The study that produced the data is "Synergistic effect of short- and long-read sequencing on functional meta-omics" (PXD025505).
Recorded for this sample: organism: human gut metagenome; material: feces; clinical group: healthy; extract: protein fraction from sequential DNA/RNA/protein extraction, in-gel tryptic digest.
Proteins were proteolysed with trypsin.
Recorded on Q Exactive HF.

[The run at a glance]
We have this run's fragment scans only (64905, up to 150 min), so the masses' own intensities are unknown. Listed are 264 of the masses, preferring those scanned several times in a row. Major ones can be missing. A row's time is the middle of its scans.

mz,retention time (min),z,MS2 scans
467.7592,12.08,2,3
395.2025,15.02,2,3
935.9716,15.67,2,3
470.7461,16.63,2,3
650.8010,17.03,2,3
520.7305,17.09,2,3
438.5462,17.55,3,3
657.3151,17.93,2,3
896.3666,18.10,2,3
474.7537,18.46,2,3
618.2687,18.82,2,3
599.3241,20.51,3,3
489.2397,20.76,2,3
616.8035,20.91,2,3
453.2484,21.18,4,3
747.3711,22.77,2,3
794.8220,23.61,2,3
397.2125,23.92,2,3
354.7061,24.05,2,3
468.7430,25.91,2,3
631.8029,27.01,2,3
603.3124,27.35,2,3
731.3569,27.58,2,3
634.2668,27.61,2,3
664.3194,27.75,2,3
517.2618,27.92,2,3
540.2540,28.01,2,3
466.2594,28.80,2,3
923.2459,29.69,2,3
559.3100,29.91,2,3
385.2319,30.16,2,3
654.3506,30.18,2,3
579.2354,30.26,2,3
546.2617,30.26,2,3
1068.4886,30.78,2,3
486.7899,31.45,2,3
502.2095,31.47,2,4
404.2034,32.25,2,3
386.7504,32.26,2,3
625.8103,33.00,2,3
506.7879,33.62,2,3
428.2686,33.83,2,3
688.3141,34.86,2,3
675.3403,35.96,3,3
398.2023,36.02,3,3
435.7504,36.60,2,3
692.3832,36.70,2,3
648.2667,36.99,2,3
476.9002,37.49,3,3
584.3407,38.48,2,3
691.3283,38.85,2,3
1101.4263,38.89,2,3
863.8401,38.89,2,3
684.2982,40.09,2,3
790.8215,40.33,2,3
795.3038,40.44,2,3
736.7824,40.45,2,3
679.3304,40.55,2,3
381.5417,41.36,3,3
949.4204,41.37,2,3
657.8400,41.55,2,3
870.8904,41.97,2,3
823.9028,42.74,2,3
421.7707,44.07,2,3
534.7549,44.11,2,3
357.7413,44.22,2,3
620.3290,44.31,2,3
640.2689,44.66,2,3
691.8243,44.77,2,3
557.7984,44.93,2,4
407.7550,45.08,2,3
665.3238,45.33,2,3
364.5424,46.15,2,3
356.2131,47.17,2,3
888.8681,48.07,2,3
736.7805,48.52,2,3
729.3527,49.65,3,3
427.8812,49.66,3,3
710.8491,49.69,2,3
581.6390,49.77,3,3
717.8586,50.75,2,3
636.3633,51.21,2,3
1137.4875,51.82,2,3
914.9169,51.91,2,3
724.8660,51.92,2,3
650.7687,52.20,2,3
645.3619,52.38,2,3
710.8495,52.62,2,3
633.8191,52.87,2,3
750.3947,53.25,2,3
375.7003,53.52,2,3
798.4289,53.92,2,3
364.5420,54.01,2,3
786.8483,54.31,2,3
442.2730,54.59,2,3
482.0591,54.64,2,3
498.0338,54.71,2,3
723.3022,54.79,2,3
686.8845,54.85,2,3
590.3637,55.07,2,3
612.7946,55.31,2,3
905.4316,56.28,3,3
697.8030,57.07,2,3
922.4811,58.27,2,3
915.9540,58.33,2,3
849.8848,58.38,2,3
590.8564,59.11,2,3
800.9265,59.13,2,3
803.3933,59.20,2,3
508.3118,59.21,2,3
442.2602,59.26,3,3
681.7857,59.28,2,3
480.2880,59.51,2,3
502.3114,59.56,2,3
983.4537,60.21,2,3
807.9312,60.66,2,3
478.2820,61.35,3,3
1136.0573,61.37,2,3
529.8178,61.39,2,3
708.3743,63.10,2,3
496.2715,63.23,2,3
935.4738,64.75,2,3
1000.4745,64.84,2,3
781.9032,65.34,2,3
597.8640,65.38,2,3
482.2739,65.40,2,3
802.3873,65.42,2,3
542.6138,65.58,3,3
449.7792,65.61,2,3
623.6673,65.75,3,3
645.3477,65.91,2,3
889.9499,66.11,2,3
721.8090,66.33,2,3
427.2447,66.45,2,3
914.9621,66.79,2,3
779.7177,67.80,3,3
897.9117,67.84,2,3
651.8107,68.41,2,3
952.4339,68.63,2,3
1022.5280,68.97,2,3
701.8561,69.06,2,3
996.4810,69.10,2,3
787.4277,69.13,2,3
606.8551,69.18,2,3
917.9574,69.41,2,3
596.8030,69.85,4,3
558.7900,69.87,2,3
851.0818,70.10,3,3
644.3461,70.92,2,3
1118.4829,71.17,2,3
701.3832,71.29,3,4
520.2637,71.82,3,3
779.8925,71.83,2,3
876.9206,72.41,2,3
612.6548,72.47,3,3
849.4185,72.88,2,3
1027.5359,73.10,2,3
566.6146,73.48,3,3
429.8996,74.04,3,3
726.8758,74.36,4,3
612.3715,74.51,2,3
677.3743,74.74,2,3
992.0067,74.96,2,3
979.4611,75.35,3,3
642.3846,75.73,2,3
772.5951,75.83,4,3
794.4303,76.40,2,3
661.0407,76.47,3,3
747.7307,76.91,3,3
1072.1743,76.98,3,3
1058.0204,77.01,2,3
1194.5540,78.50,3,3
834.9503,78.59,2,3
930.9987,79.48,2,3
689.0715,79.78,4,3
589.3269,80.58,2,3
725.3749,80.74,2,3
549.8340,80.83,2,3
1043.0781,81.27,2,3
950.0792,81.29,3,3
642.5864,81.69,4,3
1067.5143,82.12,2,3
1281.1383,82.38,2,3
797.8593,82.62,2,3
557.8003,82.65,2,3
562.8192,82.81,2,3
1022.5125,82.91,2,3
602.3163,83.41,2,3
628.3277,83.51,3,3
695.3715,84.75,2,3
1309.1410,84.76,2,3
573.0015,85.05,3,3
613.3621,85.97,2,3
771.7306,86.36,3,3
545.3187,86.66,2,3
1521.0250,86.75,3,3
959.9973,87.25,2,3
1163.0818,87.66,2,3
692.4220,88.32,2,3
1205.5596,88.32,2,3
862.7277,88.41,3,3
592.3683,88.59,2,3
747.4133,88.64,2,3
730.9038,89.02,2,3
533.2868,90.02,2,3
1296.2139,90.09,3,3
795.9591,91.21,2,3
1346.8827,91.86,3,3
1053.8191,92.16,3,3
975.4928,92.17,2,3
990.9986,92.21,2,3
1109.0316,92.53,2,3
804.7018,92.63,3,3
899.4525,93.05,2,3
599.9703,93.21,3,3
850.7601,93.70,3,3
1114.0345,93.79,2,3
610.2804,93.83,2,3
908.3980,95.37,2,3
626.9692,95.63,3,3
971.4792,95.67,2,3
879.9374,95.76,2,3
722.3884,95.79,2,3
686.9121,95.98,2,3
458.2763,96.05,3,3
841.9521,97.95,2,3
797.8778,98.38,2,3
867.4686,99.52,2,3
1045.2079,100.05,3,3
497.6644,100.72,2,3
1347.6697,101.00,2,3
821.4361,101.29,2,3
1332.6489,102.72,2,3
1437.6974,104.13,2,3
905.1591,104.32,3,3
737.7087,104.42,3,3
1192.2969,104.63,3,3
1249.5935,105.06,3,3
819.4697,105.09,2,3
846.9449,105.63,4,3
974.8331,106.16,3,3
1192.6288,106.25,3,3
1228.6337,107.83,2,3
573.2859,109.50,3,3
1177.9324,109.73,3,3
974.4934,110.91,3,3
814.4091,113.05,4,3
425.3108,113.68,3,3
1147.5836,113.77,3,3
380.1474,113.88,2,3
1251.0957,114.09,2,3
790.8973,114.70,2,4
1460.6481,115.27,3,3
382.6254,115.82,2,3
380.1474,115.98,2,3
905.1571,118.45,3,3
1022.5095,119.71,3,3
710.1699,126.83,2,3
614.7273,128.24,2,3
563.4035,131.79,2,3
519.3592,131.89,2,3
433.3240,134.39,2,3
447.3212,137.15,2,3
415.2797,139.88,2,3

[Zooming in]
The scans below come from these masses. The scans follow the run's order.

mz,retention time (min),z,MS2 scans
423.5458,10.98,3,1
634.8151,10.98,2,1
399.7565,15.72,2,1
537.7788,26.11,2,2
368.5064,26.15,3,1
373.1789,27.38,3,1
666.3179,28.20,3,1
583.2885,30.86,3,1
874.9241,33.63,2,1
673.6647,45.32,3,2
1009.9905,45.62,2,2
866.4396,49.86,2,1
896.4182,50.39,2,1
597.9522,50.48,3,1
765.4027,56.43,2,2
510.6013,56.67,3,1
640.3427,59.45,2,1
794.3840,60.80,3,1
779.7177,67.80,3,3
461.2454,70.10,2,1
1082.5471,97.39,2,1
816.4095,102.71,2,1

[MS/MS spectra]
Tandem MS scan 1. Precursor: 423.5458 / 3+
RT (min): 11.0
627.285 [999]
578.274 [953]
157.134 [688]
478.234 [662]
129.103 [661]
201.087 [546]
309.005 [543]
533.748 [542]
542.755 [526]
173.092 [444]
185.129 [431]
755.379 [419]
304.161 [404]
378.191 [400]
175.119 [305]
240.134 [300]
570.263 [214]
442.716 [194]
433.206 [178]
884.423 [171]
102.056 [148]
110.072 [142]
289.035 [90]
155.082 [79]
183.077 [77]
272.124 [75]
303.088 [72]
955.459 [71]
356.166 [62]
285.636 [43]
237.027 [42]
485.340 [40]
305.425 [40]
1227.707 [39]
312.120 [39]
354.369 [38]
Plausible peptides: {"IAEAEKGHEER": "firm, 99%"}
Fragment ions: 102.056: immonium E; 110.072: immonium H; 157.134: a2; 173.092: int(AE-CO); 175.119: y1; 183.077: int(AE-H2O); 185.129: b2; 201.087: int(AE); 272.124: int(AEA); 285.636: y4 2+; 304.161: y2; 378.191: y6 2+; 433.206: y3; 442.716: y7 2+; 478.234: y8 2+; 533.748: y9-H2O 2+; 542.755: y9 2+; 570.263: y4; 578.274: y10 2+; 627.285: y5; 755.379: y6; 884.423: y7; 955.459: y8

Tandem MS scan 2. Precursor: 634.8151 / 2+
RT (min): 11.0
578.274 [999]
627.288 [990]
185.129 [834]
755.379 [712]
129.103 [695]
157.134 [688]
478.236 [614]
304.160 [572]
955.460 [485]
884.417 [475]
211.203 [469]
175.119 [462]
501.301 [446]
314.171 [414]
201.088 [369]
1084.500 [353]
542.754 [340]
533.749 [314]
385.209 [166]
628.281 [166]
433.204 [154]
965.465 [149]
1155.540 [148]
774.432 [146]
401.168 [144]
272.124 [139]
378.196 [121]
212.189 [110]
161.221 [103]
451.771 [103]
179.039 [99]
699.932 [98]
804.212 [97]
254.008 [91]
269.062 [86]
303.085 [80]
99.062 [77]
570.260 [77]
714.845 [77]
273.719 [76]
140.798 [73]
Same neutral mass as scan 1, at another charge and at about the same time. Shared peaks include scan 1's y5, y6, y6 2+, y7, y8, y8 2+, y9 2+ and y10 2+.
Plausible peptides: {"IAEAEKGHEER": "firm, 99%"}
Fragment ions: 157.134: a2; 175.119: y1; 185.129: b2; 201.088: int(AE); 272.124: int(AEA); 304.160: y2; 314.171: b3; 378.196: y6 2+; 385.209: b4; 401.168: int(AEAE); 433.204: y3; 478.236: y8 2+; 533.749: y9-H2O 2+; 542.754: y9 2+; 570.260: y4; 578.274: y10 2+; 627.288: y5; 755.379: y6; 884.417: y7; 955.460: y8; 965.465: b9; 1084.500: y9; 1155.540: y10

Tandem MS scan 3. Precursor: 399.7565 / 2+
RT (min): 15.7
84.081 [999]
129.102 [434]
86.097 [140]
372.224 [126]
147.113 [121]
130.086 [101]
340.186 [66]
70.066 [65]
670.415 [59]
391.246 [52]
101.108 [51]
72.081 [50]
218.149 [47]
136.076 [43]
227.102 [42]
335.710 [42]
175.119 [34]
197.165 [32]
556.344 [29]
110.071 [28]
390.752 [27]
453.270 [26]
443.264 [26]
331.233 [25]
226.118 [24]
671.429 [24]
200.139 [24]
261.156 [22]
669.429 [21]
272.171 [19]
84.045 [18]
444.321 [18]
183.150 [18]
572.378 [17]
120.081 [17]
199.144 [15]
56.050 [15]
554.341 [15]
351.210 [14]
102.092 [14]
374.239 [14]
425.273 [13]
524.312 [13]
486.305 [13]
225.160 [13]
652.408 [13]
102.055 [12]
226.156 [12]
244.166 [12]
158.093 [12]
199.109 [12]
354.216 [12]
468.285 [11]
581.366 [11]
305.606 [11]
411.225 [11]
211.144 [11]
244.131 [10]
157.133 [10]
Plausible peptides: {"KPEILAK": "firm, 99%"}
Fragment ions: 70.066: immonium P; 84.045: immonium E-H2O; 84.081: immonium K-NH3; 86.097: immonium L/I; 101.108: a1; 102.055: immonium E; 129.102: y1-H2O; 130.086: y1-NH3; 147.113: y1; 200.139: y2-H2O; 218.149: y2; 226.156: b2; 331.233: y3; 335.710: y6 2+; 340.186: int(PEI); 390.752: prec-H2O 2+; 391.246: prec-NH3 2+; 444.321: y4; 453.270: int(PEIL); 468.285: b4; 524.312: int(PEILA); 556.344: y5-NH3; 581.366: b5; 652.408: b6; 670.415: y6

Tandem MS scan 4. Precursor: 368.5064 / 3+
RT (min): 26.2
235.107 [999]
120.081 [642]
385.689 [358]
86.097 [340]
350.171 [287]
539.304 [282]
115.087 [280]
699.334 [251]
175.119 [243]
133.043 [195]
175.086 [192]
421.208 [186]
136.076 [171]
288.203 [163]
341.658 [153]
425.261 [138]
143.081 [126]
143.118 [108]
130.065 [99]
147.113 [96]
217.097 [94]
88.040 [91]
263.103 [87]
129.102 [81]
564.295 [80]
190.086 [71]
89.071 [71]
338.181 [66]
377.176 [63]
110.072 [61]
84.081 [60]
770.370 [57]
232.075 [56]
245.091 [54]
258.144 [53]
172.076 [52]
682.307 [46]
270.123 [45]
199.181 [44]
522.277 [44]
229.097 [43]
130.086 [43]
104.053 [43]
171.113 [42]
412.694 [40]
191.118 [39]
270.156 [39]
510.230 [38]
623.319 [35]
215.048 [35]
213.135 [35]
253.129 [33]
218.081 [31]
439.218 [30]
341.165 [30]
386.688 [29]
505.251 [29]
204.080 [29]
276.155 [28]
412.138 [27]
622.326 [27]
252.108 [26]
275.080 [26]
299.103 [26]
Plausible peptides: {"DFAAC[Carbamidomethyl]NHLR": "firm, 99%"}
Fragment ions: 86.097: immonium L/I; 88.040: a1; 110.072: immonium H; 115.087: int(AA-CO); 120.081: immonium F; 133.043: immonium C(cam); 143.081: int(AA); 175.119: y1; 204.080: int(AC[Carbamidomethyl]-CO); 213.135: y3 2+; 232.075: int(AC[Carbamidomethyl]); 235.107: a2; 245.091: b2-H2O; 252.108: int(NH); 263.103: b2; 270.156: y4 2+; 275.080: int(C[Carbamidomethyl]N); 288.203: y2; 341.658: y5-NH3 2+; 350.171: y5 2+; 377.176: y6-NH3 2+; 385.689: y6 2+; 412.138: int(C[Carbamidomethyl]NH); 412.694: y7-NH3 2+; 421.208: y7 2+; 425.261: y3; 522.277: y4-NH3; 539.304: y4; 682.307: y5-NH3; 699.334: y5; 770.370: y6

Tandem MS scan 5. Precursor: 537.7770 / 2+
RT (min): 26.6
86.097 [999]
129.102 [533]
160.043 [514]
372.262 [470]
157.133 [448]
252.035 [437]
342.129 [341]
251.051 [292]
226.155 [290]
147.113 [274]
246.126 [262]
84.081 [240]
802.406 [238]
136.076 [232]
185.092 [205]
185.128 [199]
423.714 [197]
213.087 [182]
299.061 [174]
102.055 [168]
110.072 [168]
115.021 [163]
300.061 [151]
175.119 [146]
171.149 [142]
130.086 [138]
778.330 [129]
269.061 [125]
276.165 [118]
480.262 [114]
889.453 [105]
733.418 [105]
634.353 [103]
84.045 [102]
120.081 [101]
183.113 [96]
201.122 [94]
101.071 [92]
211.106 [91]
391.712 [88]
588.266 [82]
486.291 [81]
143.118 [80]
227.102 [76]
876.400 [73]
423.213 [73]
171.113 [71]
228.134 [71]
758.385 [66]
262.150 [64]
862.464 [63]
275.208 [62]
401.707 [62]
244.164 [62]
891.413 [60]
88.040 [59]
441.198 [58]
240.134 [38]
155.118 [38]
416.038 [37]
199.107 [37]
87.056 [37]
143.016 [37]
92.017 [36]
Plausible peptides: {"DPEVFDPKK": "firm, 99%"}
Fragment ions: 84.045: immonium E-H2O; 84.081: immonium K-NH3; 88.040: a1; 102.055: immonium E; 120.081: immonium F; 129.102: y1-H2O; 130.086: y1-NH3; 147.113: y1; 185.092: a2; 213.087: b2; 275.208: y2; 342.129: b3; 372.262: y3; 441.198: b4; 480.262: y8 2+; 588.266: b5; 634.353: y5; 733.418: y6; 862.464: y7

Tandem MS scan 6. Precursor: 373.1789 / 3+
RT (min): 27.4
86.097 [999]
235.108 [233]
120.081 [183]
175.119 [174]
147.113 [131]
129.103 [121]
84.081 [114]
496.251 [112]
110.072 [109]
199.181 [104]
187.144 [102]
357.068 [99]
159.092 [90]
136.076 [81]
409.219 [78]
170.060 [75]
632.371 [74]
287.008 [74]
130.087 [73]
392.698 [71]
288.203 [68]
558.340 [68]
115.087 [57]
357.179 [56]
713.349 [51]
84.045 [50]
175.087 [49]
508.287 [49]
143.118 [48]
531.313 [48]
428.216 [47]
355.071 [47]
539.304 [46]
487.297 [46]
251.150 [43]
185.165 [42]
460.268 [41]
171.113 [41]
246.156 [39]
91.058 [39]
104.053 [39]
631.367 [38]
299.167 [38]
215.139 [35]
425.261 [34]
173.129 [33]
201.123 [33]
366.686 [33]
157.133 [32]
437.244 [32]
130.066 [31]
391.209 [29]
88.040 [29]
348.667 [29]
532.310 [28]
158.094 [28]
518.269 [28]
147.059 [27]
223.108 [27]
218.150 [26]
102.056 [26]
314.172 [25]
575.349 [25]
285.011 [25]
Relative to scan 4, the neutral mass is about 14.02 Da heavier. Shared peaks include scan 4's y1, y2, y3 and y4. Moved by the same mass, divided by the ion's charge: scan 4's y5 to 713.349, y5 2+ to 357.179, y6 2+ to 392.698, y7 2+ to 428.216.
Plausible peptides: {"DFAAC[Propionamide]NHLR": "good, 90%"}
Fragment ions: 86.097: immonium L/I; 88.040: a1; 110.072: immonium H; 120.081: immonium F; 158.094: y1-NH3; 175.119: y1; 235.108: a2; 251.150: int(HL); 288.203: y2; 348.667: y5-NH3 2+; 357.179: y5 2+; 392.698: y6 2+; 425.261: y3; 428.216: y7 2+; 539.304: y4; 713.349: y5

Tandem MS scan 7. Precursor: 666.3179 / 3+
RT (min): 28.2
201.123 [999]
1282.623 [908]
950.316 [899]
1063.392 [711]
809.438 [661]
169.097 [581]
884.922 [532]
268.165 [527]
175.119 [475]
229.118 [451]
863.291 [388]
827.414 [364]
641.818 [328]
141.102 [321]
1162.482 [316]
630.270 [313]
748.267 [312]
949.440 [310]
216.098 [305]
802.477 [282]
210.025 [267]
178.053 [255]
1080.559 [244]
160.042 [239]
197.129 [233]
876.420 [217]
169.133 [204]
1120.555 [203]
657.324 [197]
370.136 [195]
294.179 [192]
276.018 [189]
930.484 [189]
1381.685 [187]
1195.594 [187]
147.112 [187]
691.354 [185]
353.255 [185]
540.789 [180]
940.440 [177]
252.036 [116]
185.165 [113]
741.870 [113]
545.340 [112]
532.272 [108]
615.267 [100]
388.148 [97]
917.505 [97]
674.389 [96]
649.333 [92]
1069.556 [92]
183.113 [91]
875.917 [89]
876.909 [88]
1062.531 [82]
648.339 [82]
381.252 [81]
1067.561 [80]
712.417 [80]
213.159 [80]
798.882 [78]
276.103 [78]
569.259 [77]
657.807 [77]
Plausible peptides: {"VEDGNTVSDYDKEEIKR": "firm, 99%"}
Fragment ions: 175.119: y1; 201.123: a2; 216.098: int(NT); 229.118: b2; 388.148: int(DGNT); 532.272: y8-NH3 2+; 540.789: y8 2+; 545.340: y4; 641.818: y10 2+; 674.389: y5; 691.354: y11 2+; 741.870: y12 2+; 802.477: y6; 827.414: y14 2+; 875.917: y15-H2O 2+; 876.420: y15-NH3 2+; 884.922: y15 2+; 917.505: y7; 940.440: y16-H2O 2+; 949.440: y16 2+; 1080.559: y8; 1195.594: y9; 1282.623: y10; 1381.685: y11

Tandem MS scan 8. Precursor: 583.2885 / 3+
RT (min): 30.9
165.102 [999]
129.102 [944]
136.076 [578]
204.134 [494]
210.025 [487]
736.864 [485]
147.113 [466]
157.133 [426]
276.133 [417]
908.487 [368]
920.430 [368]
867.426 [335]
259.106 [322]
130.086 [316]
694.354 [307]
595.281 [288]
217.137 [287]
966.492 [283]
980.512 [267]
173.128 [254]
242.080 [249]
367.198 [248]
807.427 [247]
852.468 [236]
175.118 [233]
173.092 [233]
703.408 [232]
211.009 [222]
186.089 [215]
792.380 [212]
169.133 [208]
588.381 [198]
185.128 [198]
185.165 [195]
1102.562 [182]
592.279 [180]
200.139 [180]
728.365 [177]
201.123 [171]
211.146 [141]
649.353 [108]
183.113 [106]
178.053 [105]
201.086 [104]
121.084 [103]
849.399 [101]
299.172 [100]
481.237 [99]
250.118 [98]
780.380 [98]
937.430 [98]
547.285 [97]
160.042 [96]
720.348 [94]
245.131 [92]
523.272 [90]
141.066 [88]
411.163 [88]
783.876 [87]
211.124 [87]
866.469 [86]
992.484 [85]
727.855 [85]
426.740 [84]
Plausible peptides: {"FQGGANAGHTIVNNYGK": "firm, 99%"}
Fragment ions: 129.102: y1-H2O; 130.086: y1-NH3; 136.076: immonium Y; 147.113: y1; 186.089: int(GGA); 204.134: y2; 259.106: b2-NH3; 276.133: b2; 367.198: y3; 481.237: y4; 523.272: y9 2+; 595.281: y5; 694.354: y6; 727.855: y15-H2O 2+; 736.864: y15 2+; 792.380: b16-H2O 2+; 807.427: y7; 908.487: y8; 1102.562: y10

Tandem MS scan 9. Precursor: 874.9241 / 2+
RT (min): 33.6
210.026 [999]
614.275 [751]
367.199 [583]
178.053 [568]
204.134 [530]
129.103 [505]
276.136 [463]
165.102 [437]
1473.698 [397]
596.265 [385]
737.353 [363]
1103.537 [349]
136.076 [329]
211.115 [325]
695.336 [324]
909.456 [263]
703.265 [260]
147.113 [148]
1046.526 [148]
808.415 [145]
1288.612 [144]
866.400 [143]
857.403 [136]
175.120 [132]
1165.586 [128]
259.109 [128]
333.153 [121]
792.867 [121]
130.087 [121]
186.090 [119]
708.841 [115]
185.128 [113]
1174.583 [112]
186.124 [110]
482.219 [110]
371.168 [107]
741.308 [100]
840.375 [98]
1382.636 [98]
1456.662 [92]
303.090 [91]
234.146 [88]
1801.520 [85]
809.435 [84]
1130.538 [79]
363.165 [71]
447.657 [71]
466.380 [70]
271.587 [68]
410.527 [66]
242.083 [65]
Against scan 8, this peptide measures about 0.99 Da heavier. Recurring here: that scan's b2, y1, y2 and y3. Moved by the same mass: that scan's y4 to 482.219, y5 to 596.265, y6 to 695.336, y7 to 808.415, y8 to 909.456.
Plausible peptides: {"FQGGANAGHTIVNN[Deamidated]YGK": "firm, 98%"}
Fragment ions: 129.103: y1-H2O; 130.087: y1-NH3; 136.076: immonium Y; 147.113: y1; 186.124: y2-H2O; 204.134: y2; 259.109: b2-NH3; 276.136: b2; 333.153: b3; 367.199: y3; 482.219: y4; 596.265: y5; 695.336: y6; 708.841: y14 2+; 737.353: y15 2+; 792.867: b16-H2O 2+; 808.415: y7; 840.375: b9; 866.400: prec-NH3 2+; 909.456: y8; 1046.526: y9; 1103.537: y10; 1174.583: y11; 1288.612: y12; 1382.636: b14; 1456.662: y15-NH3; 1473.698: y15

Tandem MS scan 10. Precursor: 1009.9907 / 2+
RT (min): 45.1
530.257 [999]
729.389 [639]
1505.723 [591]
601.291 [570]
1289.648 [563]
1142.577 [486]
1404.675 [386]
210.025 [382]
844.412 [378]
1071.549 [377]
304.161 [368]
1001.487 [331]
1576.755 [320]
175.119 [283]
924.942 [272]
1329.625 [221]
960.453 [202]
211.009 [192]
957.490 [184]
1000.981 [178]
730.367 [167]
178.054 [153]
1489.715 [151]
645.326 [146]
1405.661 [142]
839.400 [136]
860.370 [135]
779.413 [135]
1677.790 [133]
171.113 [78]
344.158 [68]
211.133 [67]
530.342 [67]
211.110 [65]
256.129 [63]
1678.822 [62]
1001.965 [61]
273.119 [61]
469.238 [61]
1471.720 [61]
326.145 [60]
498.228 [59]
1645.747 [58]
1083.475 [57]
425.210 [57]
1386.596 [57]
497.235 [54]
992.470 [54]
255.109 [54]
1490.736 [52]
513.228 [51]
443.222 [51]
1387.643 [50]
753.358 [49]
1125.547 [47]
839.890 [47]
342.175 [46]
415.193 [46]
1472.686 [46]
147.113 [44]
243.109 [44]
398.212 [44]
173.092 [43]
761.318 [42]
Plausible peptides: {"VAGNTATDFANIDKAPEER": "firm, 99%"}
Fragment ions: 171.113: b2; 173.092: int(TA); 175.119: y1; 243.109: int(AGN); 255.109: int(GNT-H2O); 273.119: int(GNT); 304.161: y2; 342.175: b4; 344.158: int(AGNT); 415.193: y3-H2O; 425.210: b5-H2O; 443.222: b5; 497.235: b6-NH3; 513.228: y4-NH3; 530.257: y4; 601.291: y5; 645.326: y11 2+; 729.389: y6; 753.358: y13 2+; 839.400: y15 2+; 844.412: y7; 860.370: b9-NH3; 924.942: y17 2+; 957.490: y8; 960.453: y18 2+; 1000.981: prec-H2O 2+; 1001.487: prec-NH3 2+; 1071.549: y9; 1125.547: y10-NH3; 1142.577: y10; 1289.648: y11; 1387.643: y12-NH3; 1404.675: y12; 1471.720: b15-H2O; 1472.686: b15-NH3; 1489.715: b15; 1505.723: y13; 1576.755: y14; 1677.790: y15

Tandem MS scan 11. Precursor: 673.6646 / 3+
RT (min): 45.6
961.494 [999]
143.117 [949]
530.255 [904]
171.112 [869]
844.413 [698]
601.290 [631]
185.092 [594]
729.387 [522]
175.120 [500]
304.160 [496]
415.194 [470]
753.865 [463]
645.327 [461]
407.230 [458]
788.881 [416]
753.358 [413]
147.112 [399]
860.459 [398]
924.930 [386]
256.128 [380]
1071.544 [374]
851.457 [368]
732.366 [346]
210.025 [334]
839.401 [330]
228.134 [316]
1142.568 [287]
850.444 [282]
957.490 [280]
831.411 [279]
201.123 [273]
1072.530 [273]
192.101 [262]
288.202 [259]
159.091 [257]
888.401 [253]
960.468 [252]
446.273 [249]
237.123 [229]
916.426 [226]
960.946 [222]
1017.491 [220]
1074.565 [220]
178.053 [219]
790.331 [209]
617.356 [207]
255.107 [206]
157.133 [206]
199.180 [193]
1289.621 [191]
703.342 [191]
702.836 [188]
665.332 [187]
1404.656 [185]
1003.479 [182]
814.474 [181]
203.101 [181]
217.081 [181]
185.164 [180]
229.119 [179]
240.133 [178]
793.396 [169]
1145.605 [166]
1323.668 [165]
Same neutral mass as scan 10, at another charge and at about the same time. Shared peaks include that scan's y9, y10, y11 2+, y12, y13 2+, y15 2+, y17 2+ and y18 2+.
Plausible peptides: {"VAGNTATDFANIDKAPEER": "firm, 99%"}
Fragment ions: 143.117: a2; 171.112: b2; 175.120: y1; 201.123: int(ID-CO); 217.081: int(TD); 228.134: b3; 229.119: int(ID); 304.160: y2; 415.194: y3-H2O; 530.255: y4; 601.290: y5; 645.327: y11 2+; 702.836: y12 2+; 703.342: y12 2+ isotope; 729.387: y6; 753.358: y13 2+; 753.865: y13 2+ isotope; 788.881: y14 2+; 839.401: y15 2+; 844.413: y7; 916.426: y17-NH3 2+; 924.930: y17 2+; 957.490: y8; 960.468: y18 2+; 1071.544: y9; 1142.568: y10; 1404.656: y12

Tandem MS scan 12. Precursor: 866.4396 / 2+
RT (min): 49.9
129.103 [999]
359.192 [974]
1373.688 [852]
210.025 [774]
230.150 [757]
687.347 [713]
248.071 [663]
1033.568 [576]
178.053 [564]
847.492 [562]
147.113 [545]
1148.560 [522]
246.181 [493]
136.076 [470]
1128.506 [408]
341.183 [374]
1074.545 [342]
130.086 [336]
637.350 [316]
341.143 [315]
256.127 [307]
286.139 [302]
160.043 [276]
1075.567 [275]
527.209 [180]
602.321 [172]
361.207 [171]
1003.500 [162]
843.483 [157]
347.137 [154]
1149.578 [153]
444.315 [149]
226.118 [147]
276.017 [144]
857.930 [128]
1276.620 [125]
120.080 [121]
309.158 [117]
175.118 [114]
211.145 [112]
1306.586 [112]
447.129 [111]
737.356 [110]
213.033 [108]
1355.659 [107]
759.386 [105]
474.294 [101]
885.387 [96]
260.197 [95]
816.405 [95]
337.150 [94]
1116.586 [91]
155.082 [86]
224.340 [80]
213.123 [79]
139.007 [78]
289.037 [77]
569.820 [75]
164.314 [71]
Plausible peptides: {"TKEPGAN[Deamidated]GEPLYLDVK": "good, 95%"}
Fragment ions: 129.103: y1-H2O; 130.086: y1-NH3; 136.076: immonium Y; 147.113: y1; 155.082: int(PG); 211.145: int(PL); 213.123: b2-NH3; 226.118: int(PGA); 230.150: b2; 246.181: y2; 341.143: int(PGAN[Deamidated]); 341.183: b3-H2O; 359.192: b3; 361.207: y3; 474.294: y4; 527.209: int(PGAN[Deamidated]GE); 602.321: int(PLYLD); 637.350: y5; 687.347: y13 2+; 847.492: y7; 857.930: prec-NH3 2+; 885.387: b9; 1033.568: y9; 1276.620: y12; 1355.659: y13-H2O; 1373.688: y13

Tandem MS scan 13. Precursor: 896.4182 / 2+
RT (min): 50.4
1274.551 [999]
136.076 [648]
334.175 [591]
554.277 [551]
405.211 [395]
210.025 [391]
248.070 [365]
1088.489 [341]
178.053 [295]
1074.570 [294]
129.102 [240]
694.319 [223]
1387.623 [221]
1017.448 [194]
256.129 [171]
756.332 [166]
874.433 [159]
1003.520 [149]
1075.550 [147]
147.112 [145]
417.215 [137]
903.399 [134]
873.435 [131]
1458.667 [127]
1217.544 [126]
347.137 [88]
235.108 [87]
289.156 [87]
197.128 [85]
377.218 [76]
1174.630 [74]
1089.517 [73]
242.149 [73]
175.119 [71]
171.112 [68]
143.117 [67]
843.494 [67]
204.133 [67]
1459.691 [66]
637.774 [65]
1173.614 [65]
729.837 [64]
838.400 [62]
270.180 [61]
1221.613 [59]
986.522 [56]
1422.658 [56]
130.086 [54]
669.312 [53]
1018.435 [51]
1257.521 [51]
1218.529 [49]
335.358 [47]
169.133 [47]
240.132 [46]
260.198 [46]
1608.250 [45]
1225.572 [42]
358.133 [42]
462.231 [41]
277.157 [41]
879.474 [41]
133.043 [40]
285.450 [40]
Plausible peptides: {"GLYAIGEANFSDHGANR": "good, 90%"}
Fragment ions: 136.076: immonium Y; 143.117: a2; 171.112: b2; 175.119: y1; 235.108: int(YA); 242.149: int(AIG); 289.156: y2; 334.175: b3; 377.218: a4; 405.211: b4; 417.215: y4; 554.277: y5; 637.774: y12 2+; 669.312: y6; 694.319: y13 2+; 729.837: y14 2+; 756.332: y7; 903.399: y8; 1017.448: y9; 1088.489: y10; 1217.544: y11; 1257.521: y12-NH3; 1274.551: y12; 1387.623: y13; 1458.667: y14

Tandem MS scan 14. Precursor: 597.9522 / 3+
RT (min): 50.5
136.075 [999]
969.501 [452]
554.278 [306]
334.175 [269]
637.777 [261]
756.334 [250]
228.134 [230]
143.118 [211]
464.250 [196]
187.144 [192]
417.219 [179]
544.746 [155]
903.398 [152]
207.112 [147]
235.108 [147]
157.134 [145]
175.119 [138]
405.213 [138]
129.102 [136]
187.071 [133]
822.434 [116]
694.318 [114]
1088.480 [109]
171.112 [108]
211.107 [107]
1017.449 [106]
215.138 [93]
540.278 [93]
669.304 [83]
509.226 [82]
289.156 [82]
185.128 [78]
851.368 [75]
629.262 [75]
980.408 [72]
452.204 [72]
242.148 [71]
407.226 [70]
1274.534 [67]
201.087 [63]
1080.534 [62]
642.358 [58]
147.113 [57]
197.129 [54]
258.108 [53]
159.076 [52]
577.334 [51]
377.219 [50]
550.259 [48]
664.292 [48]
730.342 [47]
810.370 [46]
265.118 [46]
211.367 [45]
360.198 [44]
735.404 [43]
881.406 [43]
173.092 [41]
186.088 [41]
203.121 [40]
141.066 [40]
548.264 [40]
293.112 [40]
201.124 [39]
Same neutral mass as scan 13, in a different charge state and at about the same time. The peaks in common include scan 13's y6, y7, y8, y9, y10, y12, y12 2+ and y13 2+.
Plausible peptides: {"GLYAIGEANFSDHGANR": "firm, 99%"}
Fragment ions: 136.075: immonium Y; 143.118: a2; 157.134: int(AI-CO); 159.076: int(GE-CO); 171.112: b2; 173.092: int(EA-CO); 175.119: y1; 185.128: int(AI); 186.088: int(AN); 187.071: int(GE); 201.087: int(EA); 207.112: int(YA-CO); 235.108: int(YA); 242.148: int(AIG); 258.108: int(GEA); 334.175: b3; 360.198: y3; 377.219: a4; 405.213: b4; 417.219: y4; 452.204: y8 2+; 509.226: y9 2+; 544.746: y10 2+; 554.278: y5; 629.262: y12-NH3 2+; 637.777: y12 2+; 669.304: y6; 694.318: y13 2+; 756.334: y7; 903.398: y8; 1017.449: y9; 1088.480: y10; 1274.534: y12

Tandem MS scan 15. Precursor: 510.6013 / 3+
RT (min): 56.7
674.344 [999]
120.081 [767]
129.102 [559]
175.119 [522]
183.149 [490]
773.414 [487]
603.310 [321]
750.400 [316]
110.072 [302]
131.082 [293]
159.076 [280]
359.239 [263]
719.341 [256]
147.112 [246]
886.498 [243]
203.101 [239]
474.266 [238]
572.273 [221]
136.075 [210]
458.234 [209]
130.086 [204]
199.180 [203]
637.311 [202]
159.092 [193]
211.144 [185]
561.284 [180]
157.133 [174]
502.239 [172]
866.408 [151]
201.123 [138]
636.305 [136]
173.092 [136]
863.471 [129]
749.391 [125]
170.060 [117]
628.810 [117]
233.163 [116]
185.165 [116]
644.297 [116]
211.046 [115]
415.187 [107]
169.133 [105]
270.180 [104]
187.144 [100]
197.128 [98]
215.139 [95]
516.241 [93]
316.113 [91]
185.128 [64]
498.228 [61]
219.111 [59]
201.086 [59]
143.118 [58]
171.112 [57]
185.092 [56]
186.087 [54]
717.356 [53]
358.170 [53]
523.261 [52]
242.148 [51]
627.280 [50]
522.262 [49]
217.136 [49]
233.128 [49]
Plausible peptides: {"SAATNAQLVAEDIAR": "firm, 99%"}
Fragment ions: 131.082: a2; 159.076: b2; 175.119: y1; 316.113: int(AED); 358.170: int(AATN); 359.239: y3; 474.266: y4; 498.228: b6-H2O; 516.241: b6; 603.310: y5; 644.297: b7; 674.344: y6; 773.414: y7; 886.498: y8
Looks chimeric with: GVILNAFER (2+, m/z 509.79): 270.180: b3; 522.262: y4; 636.305: y5; 749.391: y6

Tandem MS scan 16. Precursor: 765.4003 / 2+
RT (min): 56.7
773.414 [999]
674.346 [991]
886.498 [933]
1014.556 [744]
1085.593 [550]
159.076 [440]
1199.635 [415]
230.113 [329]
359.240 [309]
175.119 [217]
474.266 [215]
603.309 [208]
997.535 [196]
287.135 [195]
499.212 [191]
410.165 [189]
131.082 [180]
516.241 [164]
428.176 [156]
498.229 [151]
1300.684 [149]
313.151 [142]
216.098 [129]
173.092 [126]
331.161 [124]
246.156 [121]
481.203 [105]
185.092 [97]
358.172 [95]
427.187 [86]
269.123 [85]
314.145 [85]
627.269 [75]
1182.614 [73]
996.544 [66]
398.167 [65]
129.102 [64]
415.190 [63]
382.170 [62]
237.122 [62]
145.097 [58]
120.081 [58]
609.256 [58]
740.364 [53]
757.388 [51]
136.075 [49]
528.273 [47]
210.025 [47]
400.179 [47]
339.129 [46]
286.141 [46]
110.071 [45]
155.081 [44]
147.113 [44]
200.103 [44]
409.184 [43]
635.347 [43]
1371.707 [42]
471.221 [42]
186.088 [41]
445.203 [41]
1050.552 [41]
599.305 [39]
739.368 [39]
The same neutral mass as scan 15, at another charge and at about the same time. Recurring here: scan 15's b6, y1, y3, y4, y5, y6, y7 and y8.
Plausible peptides: {"SAATNAQLVAEDIAR": "firm, 99%"}
Fragment ions: 131.082: a2; 145.097: int(AT-CO); 155.081: int(AT-H2O); 159.076: b2; 173.092: int(AT); 175.119: y1; 186.088: int(NA); 200.103: int(AQ); 216.098: int(TN); 230.113: b3; 246.156: y2; 269.123: int(ATN-H2O); 287.135: int(ATN); 313.151: b4-H2O; 314.145: int(NAQ); 331.161: b4; 358.172: int(AATN); 359.240: y3; 415.190: int(TNAQ); 428.176: b5-NH3; 445.203: b5; 474.266: y4; 498.229: b6-H2O; 499.212: b6-NH3; 516.241: b6; 603.309: y5; 627.269: b7-NH3; 674.346: y6; 739.368: b8-H2O; 757.388: b8; 773.414: y7; 886.498: y8; 996.544: y9-H2O; 997.535: y9-NH3; 1014.556: y9; 1085.593: y10; 1182.614: y11-NH3; 1199.635: y11; 1300.684: y12

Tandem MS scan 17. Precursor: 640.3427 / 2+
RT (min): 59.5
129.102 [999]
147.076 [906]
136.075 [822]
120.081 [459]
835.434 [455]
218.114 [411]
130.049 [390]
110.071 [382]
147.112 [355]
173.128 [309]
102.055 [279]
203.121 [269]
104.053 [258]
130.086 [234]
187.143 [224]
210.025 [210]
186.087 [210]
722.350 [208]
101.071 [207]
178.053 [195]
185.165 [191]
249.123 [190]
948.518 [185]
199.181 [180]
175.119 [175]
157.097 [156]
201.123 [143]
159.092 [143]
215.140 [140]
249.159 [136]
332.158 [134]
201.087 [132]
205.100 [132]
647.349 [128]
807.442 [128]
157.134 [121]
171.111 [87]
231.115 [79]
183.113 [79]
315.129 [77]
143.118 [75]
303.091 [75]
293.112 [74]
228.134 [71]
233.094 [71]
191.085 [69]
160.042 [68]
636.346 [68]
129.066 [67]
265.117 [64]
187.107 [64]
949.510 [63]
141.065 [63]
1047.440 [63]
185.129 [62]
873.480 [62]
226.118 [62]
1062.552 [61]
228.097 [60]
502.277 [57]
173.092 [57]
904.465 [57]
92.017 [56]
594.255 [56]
Plausible peptides: {"KLMGEYLINAQ": "firm, 99%"}
Fragment ions: 101.071: immonium Q; 102.055: immonium E; 104.053: immonium M; 129.066: y1-H2O; 130.049: y1-NH3; 136.075: immonium Y; 147.076: y1; 201.087: y2-NH3; 218.114: y2; 315.129: y3-NH3; 332.158: y3; 722.350: b6; 807.442: a7; 835.434: b7; 948.518: b8; 1062.552: b9

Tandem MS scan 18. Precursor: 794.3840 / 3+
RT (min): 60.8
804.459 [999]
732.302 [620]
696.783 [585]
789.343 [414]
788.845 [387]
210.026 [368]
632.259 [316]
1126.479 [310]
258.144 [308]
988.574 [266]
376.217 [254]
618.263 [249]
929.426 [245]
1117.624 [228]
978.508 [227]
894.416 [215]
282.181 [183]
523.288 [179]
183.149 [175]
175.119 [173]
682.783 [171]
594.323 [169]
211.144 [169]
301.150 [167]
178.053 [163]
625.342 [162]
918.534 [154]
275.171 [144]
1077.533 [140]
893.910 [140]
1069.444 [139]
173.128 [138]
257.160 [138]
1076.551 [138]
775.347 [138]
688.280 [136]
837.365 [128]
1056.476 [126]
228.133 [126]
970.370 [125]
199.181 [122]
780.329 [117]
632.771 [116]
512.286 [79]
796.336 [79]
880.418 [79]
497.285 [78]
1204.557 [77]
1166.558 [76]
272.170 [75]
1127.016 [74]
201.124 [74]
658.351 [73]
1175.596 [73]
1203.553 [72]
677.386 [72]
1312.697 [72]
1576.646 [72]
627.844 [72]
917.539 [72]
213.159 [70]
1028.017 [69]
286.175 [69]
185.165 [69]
Plausible peptides: {"KGDTFS[Formyl]C[Carbamidomethyl]M[Oxidation]VGHEALPLAFTQK": "tentative, 40%", "KGDT[Formyl]FSC[Carbamidomethyl]M[Oxidation]VGHEALPLAFTQK": "tentative, 40%", "none of these": "speculative, 20%"}
Fragment ions for the first candidate: 257.160: y2-H2O; 258.144: y2-NH3; 275.171: y2; 282.181: int(ALP); 301.150: b3; 376.217: y3; 523.288: y4; 594.323: y5; 627.844: y11 2+; 658.351: int(PLAFTQ); 688.280: b12-H2O 2+; 780.329: b14-H2O 2+; 789.343: b14 2+; 804.459: y7; 894.416: b16 2+; 917.539: y8; 988.574: y9; 1117.624: y10; 1127.016: y20 2+

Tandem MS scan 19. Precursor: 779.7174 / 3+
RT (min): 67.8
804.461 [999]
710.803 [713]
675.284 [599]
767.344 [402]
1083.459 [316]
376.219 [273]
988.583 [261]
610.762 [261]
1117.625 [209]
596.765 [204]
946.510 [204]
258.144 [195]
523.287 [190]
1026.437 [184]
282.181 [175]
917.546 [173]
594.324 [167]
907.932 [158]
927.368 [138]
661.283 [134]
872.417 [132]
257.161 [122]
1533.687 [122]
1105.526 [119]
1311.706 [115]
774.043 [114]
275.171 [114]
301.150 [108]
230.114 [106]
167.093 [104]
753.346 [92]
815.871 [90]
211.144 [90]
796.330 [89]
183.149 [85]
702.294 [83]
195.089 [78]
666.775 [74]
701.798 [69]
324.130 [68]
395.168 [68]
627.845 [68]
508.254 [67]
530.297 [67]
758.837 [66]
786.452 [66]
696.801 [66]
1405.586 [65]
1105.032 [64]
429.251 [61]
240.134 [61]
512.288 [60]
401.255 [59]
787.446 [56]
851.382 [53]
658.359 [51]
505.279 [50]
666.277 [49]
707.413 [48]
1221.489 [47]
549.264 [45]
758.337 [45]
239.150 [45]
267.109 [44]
Plausible peptides: {"KGDTFSC[Carbamidomethyl]MVGHEALPLAFTQK": "firm, 99%"}
Fragment ions: 167.093: int(GH-CO); 183.149: int(LP-CO); 195.089: int(GH); 211.144: int(LP); 230.114: int(TQ); 257.161: y2-H2O; 258.144: y2-NH3; 267.109: int(HE); 275.171: y2; 282.181: int(ALP); 301.150: b3; 324.130: int(GHE); 376.219: y3; 395.168: int(GHEA); 429.251: int(PLAF); 505.279: y4-H2O; 523.287: y4; 530.297: int(PLAFT); 549.264: b5; 594.324: y5; 610.762: b11 2+; 627.845: y11 2+; 658.359: int(PLAFTQ); 666.277: b12-H2O 2+; 666.775: b12-NH3 2+; 675.284: b12 2+; 701.798: b13-H2O 2+; 702.294: b13-NH3 2+; 707.413: y6; 710.803: b13 2+; 758.337: b14-H2O 2+; 758.837: b14-NH3 2+; 767.344: b14 2+; 774.043: prec-NH3 3+; 786.452: y7-H2O; 796.330: b7; 804.461: y7; 815.871: b15 2+; 872.417: b16 2+; 907.932: b17 2+; 917.546: y8; 927.368: b8; 988.583: y9; 1026.437: b9; 1083.459: b10; 1105.032: y20 2+; 1105.526: y20 2+ isotope; 1117.625: y10; 1311.706: y12; 1533.687: b14

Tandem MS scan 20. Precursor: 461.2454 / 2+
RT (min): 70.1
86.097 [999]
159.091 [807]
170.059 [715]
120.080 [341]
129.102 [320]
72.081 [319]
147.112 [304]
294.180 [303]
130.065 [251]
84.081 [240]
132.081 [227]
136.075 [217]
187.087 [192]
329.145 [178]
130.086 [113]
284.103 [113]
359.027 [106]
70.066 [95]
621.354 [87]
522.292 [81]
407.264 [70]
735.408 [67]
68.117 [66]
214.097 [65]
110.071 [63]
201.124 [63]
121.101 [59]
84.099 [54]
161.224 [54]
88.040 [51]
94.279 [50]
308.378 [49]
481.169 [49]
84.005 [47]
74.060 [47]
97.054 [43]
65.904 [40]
Plausible peptides: {"WNVDIFK": "firm, 99%"}
Fragment ions: 72.081: immonium V; 84.081: immonium K-NH3; 86.097: immonium L/I; 88.040: immonium D; 120.080: immonium F; 129.102: y1-H2O; 130.086: y1-NH3; 147.112: y1; 159.091: immonium W; 284.103: b2-NH3; 294.180: y2; 329.145: int(NVD); 407.264: y3; 522.292: y4; 621.354: y5; 735.408: y6

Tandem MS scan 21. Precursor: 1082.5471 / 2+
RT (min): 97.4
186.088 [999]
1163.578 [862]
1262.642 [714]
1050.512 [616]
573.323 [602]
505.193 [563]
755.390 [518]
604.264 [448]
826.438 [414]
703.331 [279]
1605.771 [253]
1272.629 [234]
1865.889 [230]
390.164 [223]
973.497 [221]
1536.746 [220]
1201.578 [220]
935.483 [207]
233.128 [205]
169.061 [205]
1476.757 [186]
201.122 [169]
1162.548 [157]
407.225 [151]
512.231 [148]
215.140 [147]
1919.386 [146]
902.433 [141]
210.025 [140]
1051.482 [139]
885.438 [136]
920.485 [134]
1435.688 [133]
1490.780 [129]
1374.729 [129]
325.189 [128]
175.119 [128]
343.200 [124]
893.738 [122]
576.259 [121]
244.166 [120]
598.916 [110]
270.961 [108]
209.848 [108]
Plausible peptides: {"GQLPYEDVVLDFTNPETVK": "firm, 99%"}
Fragment ions: 169.061: b2-NH3; 186.088: b2; 201.122: int(TV); 390.164: int(PYE); 505.193: int(PYED); 573.323: y5; 604.264: int(PYEDV); 703.331: int(PYEDVV); 902.433: b8; 935.483: y8; 1050.512: y9; 1163.578: y10; 1262.642: y11; 1476.757: y13; 1605.771: y14; 1865.889: y16

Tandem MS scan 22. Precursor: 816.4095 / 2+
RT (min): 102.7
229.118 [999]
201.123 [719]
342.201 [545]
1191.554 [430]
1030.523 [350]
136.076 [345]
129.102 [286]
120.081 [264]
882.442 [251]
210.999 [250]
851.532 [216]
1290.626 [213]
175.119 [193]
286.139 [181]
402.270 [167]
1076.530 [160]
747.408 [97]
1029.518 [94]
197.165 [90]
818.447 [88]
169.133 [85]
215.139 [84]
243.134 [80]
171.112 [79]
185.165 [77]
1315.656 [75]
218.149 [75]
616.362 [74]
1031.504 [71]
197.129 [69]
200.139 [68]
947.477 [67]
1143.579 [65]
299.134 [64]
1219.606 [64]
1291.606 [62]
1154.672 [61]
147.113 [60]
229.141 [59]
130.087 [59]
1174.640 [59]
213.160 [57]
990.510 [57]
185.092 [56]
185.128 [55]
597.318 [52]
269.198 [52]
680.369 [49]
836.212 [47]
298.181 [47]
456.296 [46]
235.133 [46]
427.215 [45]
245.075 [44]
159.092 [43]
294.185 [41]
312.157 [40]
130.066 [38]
Plausible peptides: {"DLLVDEEAMVDALAK": "good, 90%"}
Fragment ions: 129.102: y1-H2O; 130.087: y1-NH3; 147.113: y1; 185.128: int(AL); 185.165: int(LV-CO); 200.139: y2-H2O; 201.123: a2; 213.160: int(LV); 218.149: y2; 229.118: b2; 245.075: int(DE); 286.139: int(VDA); 342.201: b3; 402.270: y4; 616.362: y6; 747.408: y7; 818.447: y8; 947.477: y9; 1076.530: y10; 1191.554: y11; 1290.626: y12

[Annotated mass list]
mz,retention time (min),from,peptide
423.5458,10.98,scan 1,IAEAEKGHEER
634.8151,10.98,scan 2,IAEAEKGHEER
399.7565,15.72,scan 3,KPEILAK
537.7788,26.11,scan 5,DPEVFDPKK
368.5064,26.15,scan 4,DFAAC[Carbamidomethyl]NHLR
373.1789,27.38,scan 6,DFAAC[Propionamide]NHLR
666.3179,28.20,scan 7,VEDGNTVSDYDKEEIKR
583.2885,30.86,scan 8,FQGGANAGHTIVNNYGK
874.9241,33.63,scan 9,FQGGANAGHTIVNN[Deamidated]YGK
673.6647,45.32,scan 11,VAGNTATDFANIDKAPEER
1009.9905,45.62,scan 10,VAGNTATDFANIDKAPEER
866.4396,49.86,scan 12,TKEPGAN[Deamidated]GEPLYLDVK
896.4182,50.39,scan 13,GLYAIGEANFSDHGANR
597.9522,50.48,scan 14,GLYAIGEANFSDHGANR
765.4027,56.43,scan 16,SAATNAQLVAEDIAR
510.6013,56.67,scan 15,SAATNAQLVAEDIAR
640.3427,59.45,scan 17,KLMGEYLINAQ
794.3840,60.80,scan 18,KGDTFS[Formyl]C[Carbamidomethyl]M[Oxidation]VGHEALPLAFTQK (only a guess)
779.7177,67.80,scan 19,KGDTFSC[Carbamidomethyl]MVGHEALPLAFTQK
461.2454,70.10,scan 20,WNVDIFK
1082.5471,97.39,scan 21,GQLPYEDVVLDFTNPETVK
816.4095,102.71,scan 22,DLLVDEEAMVDALAK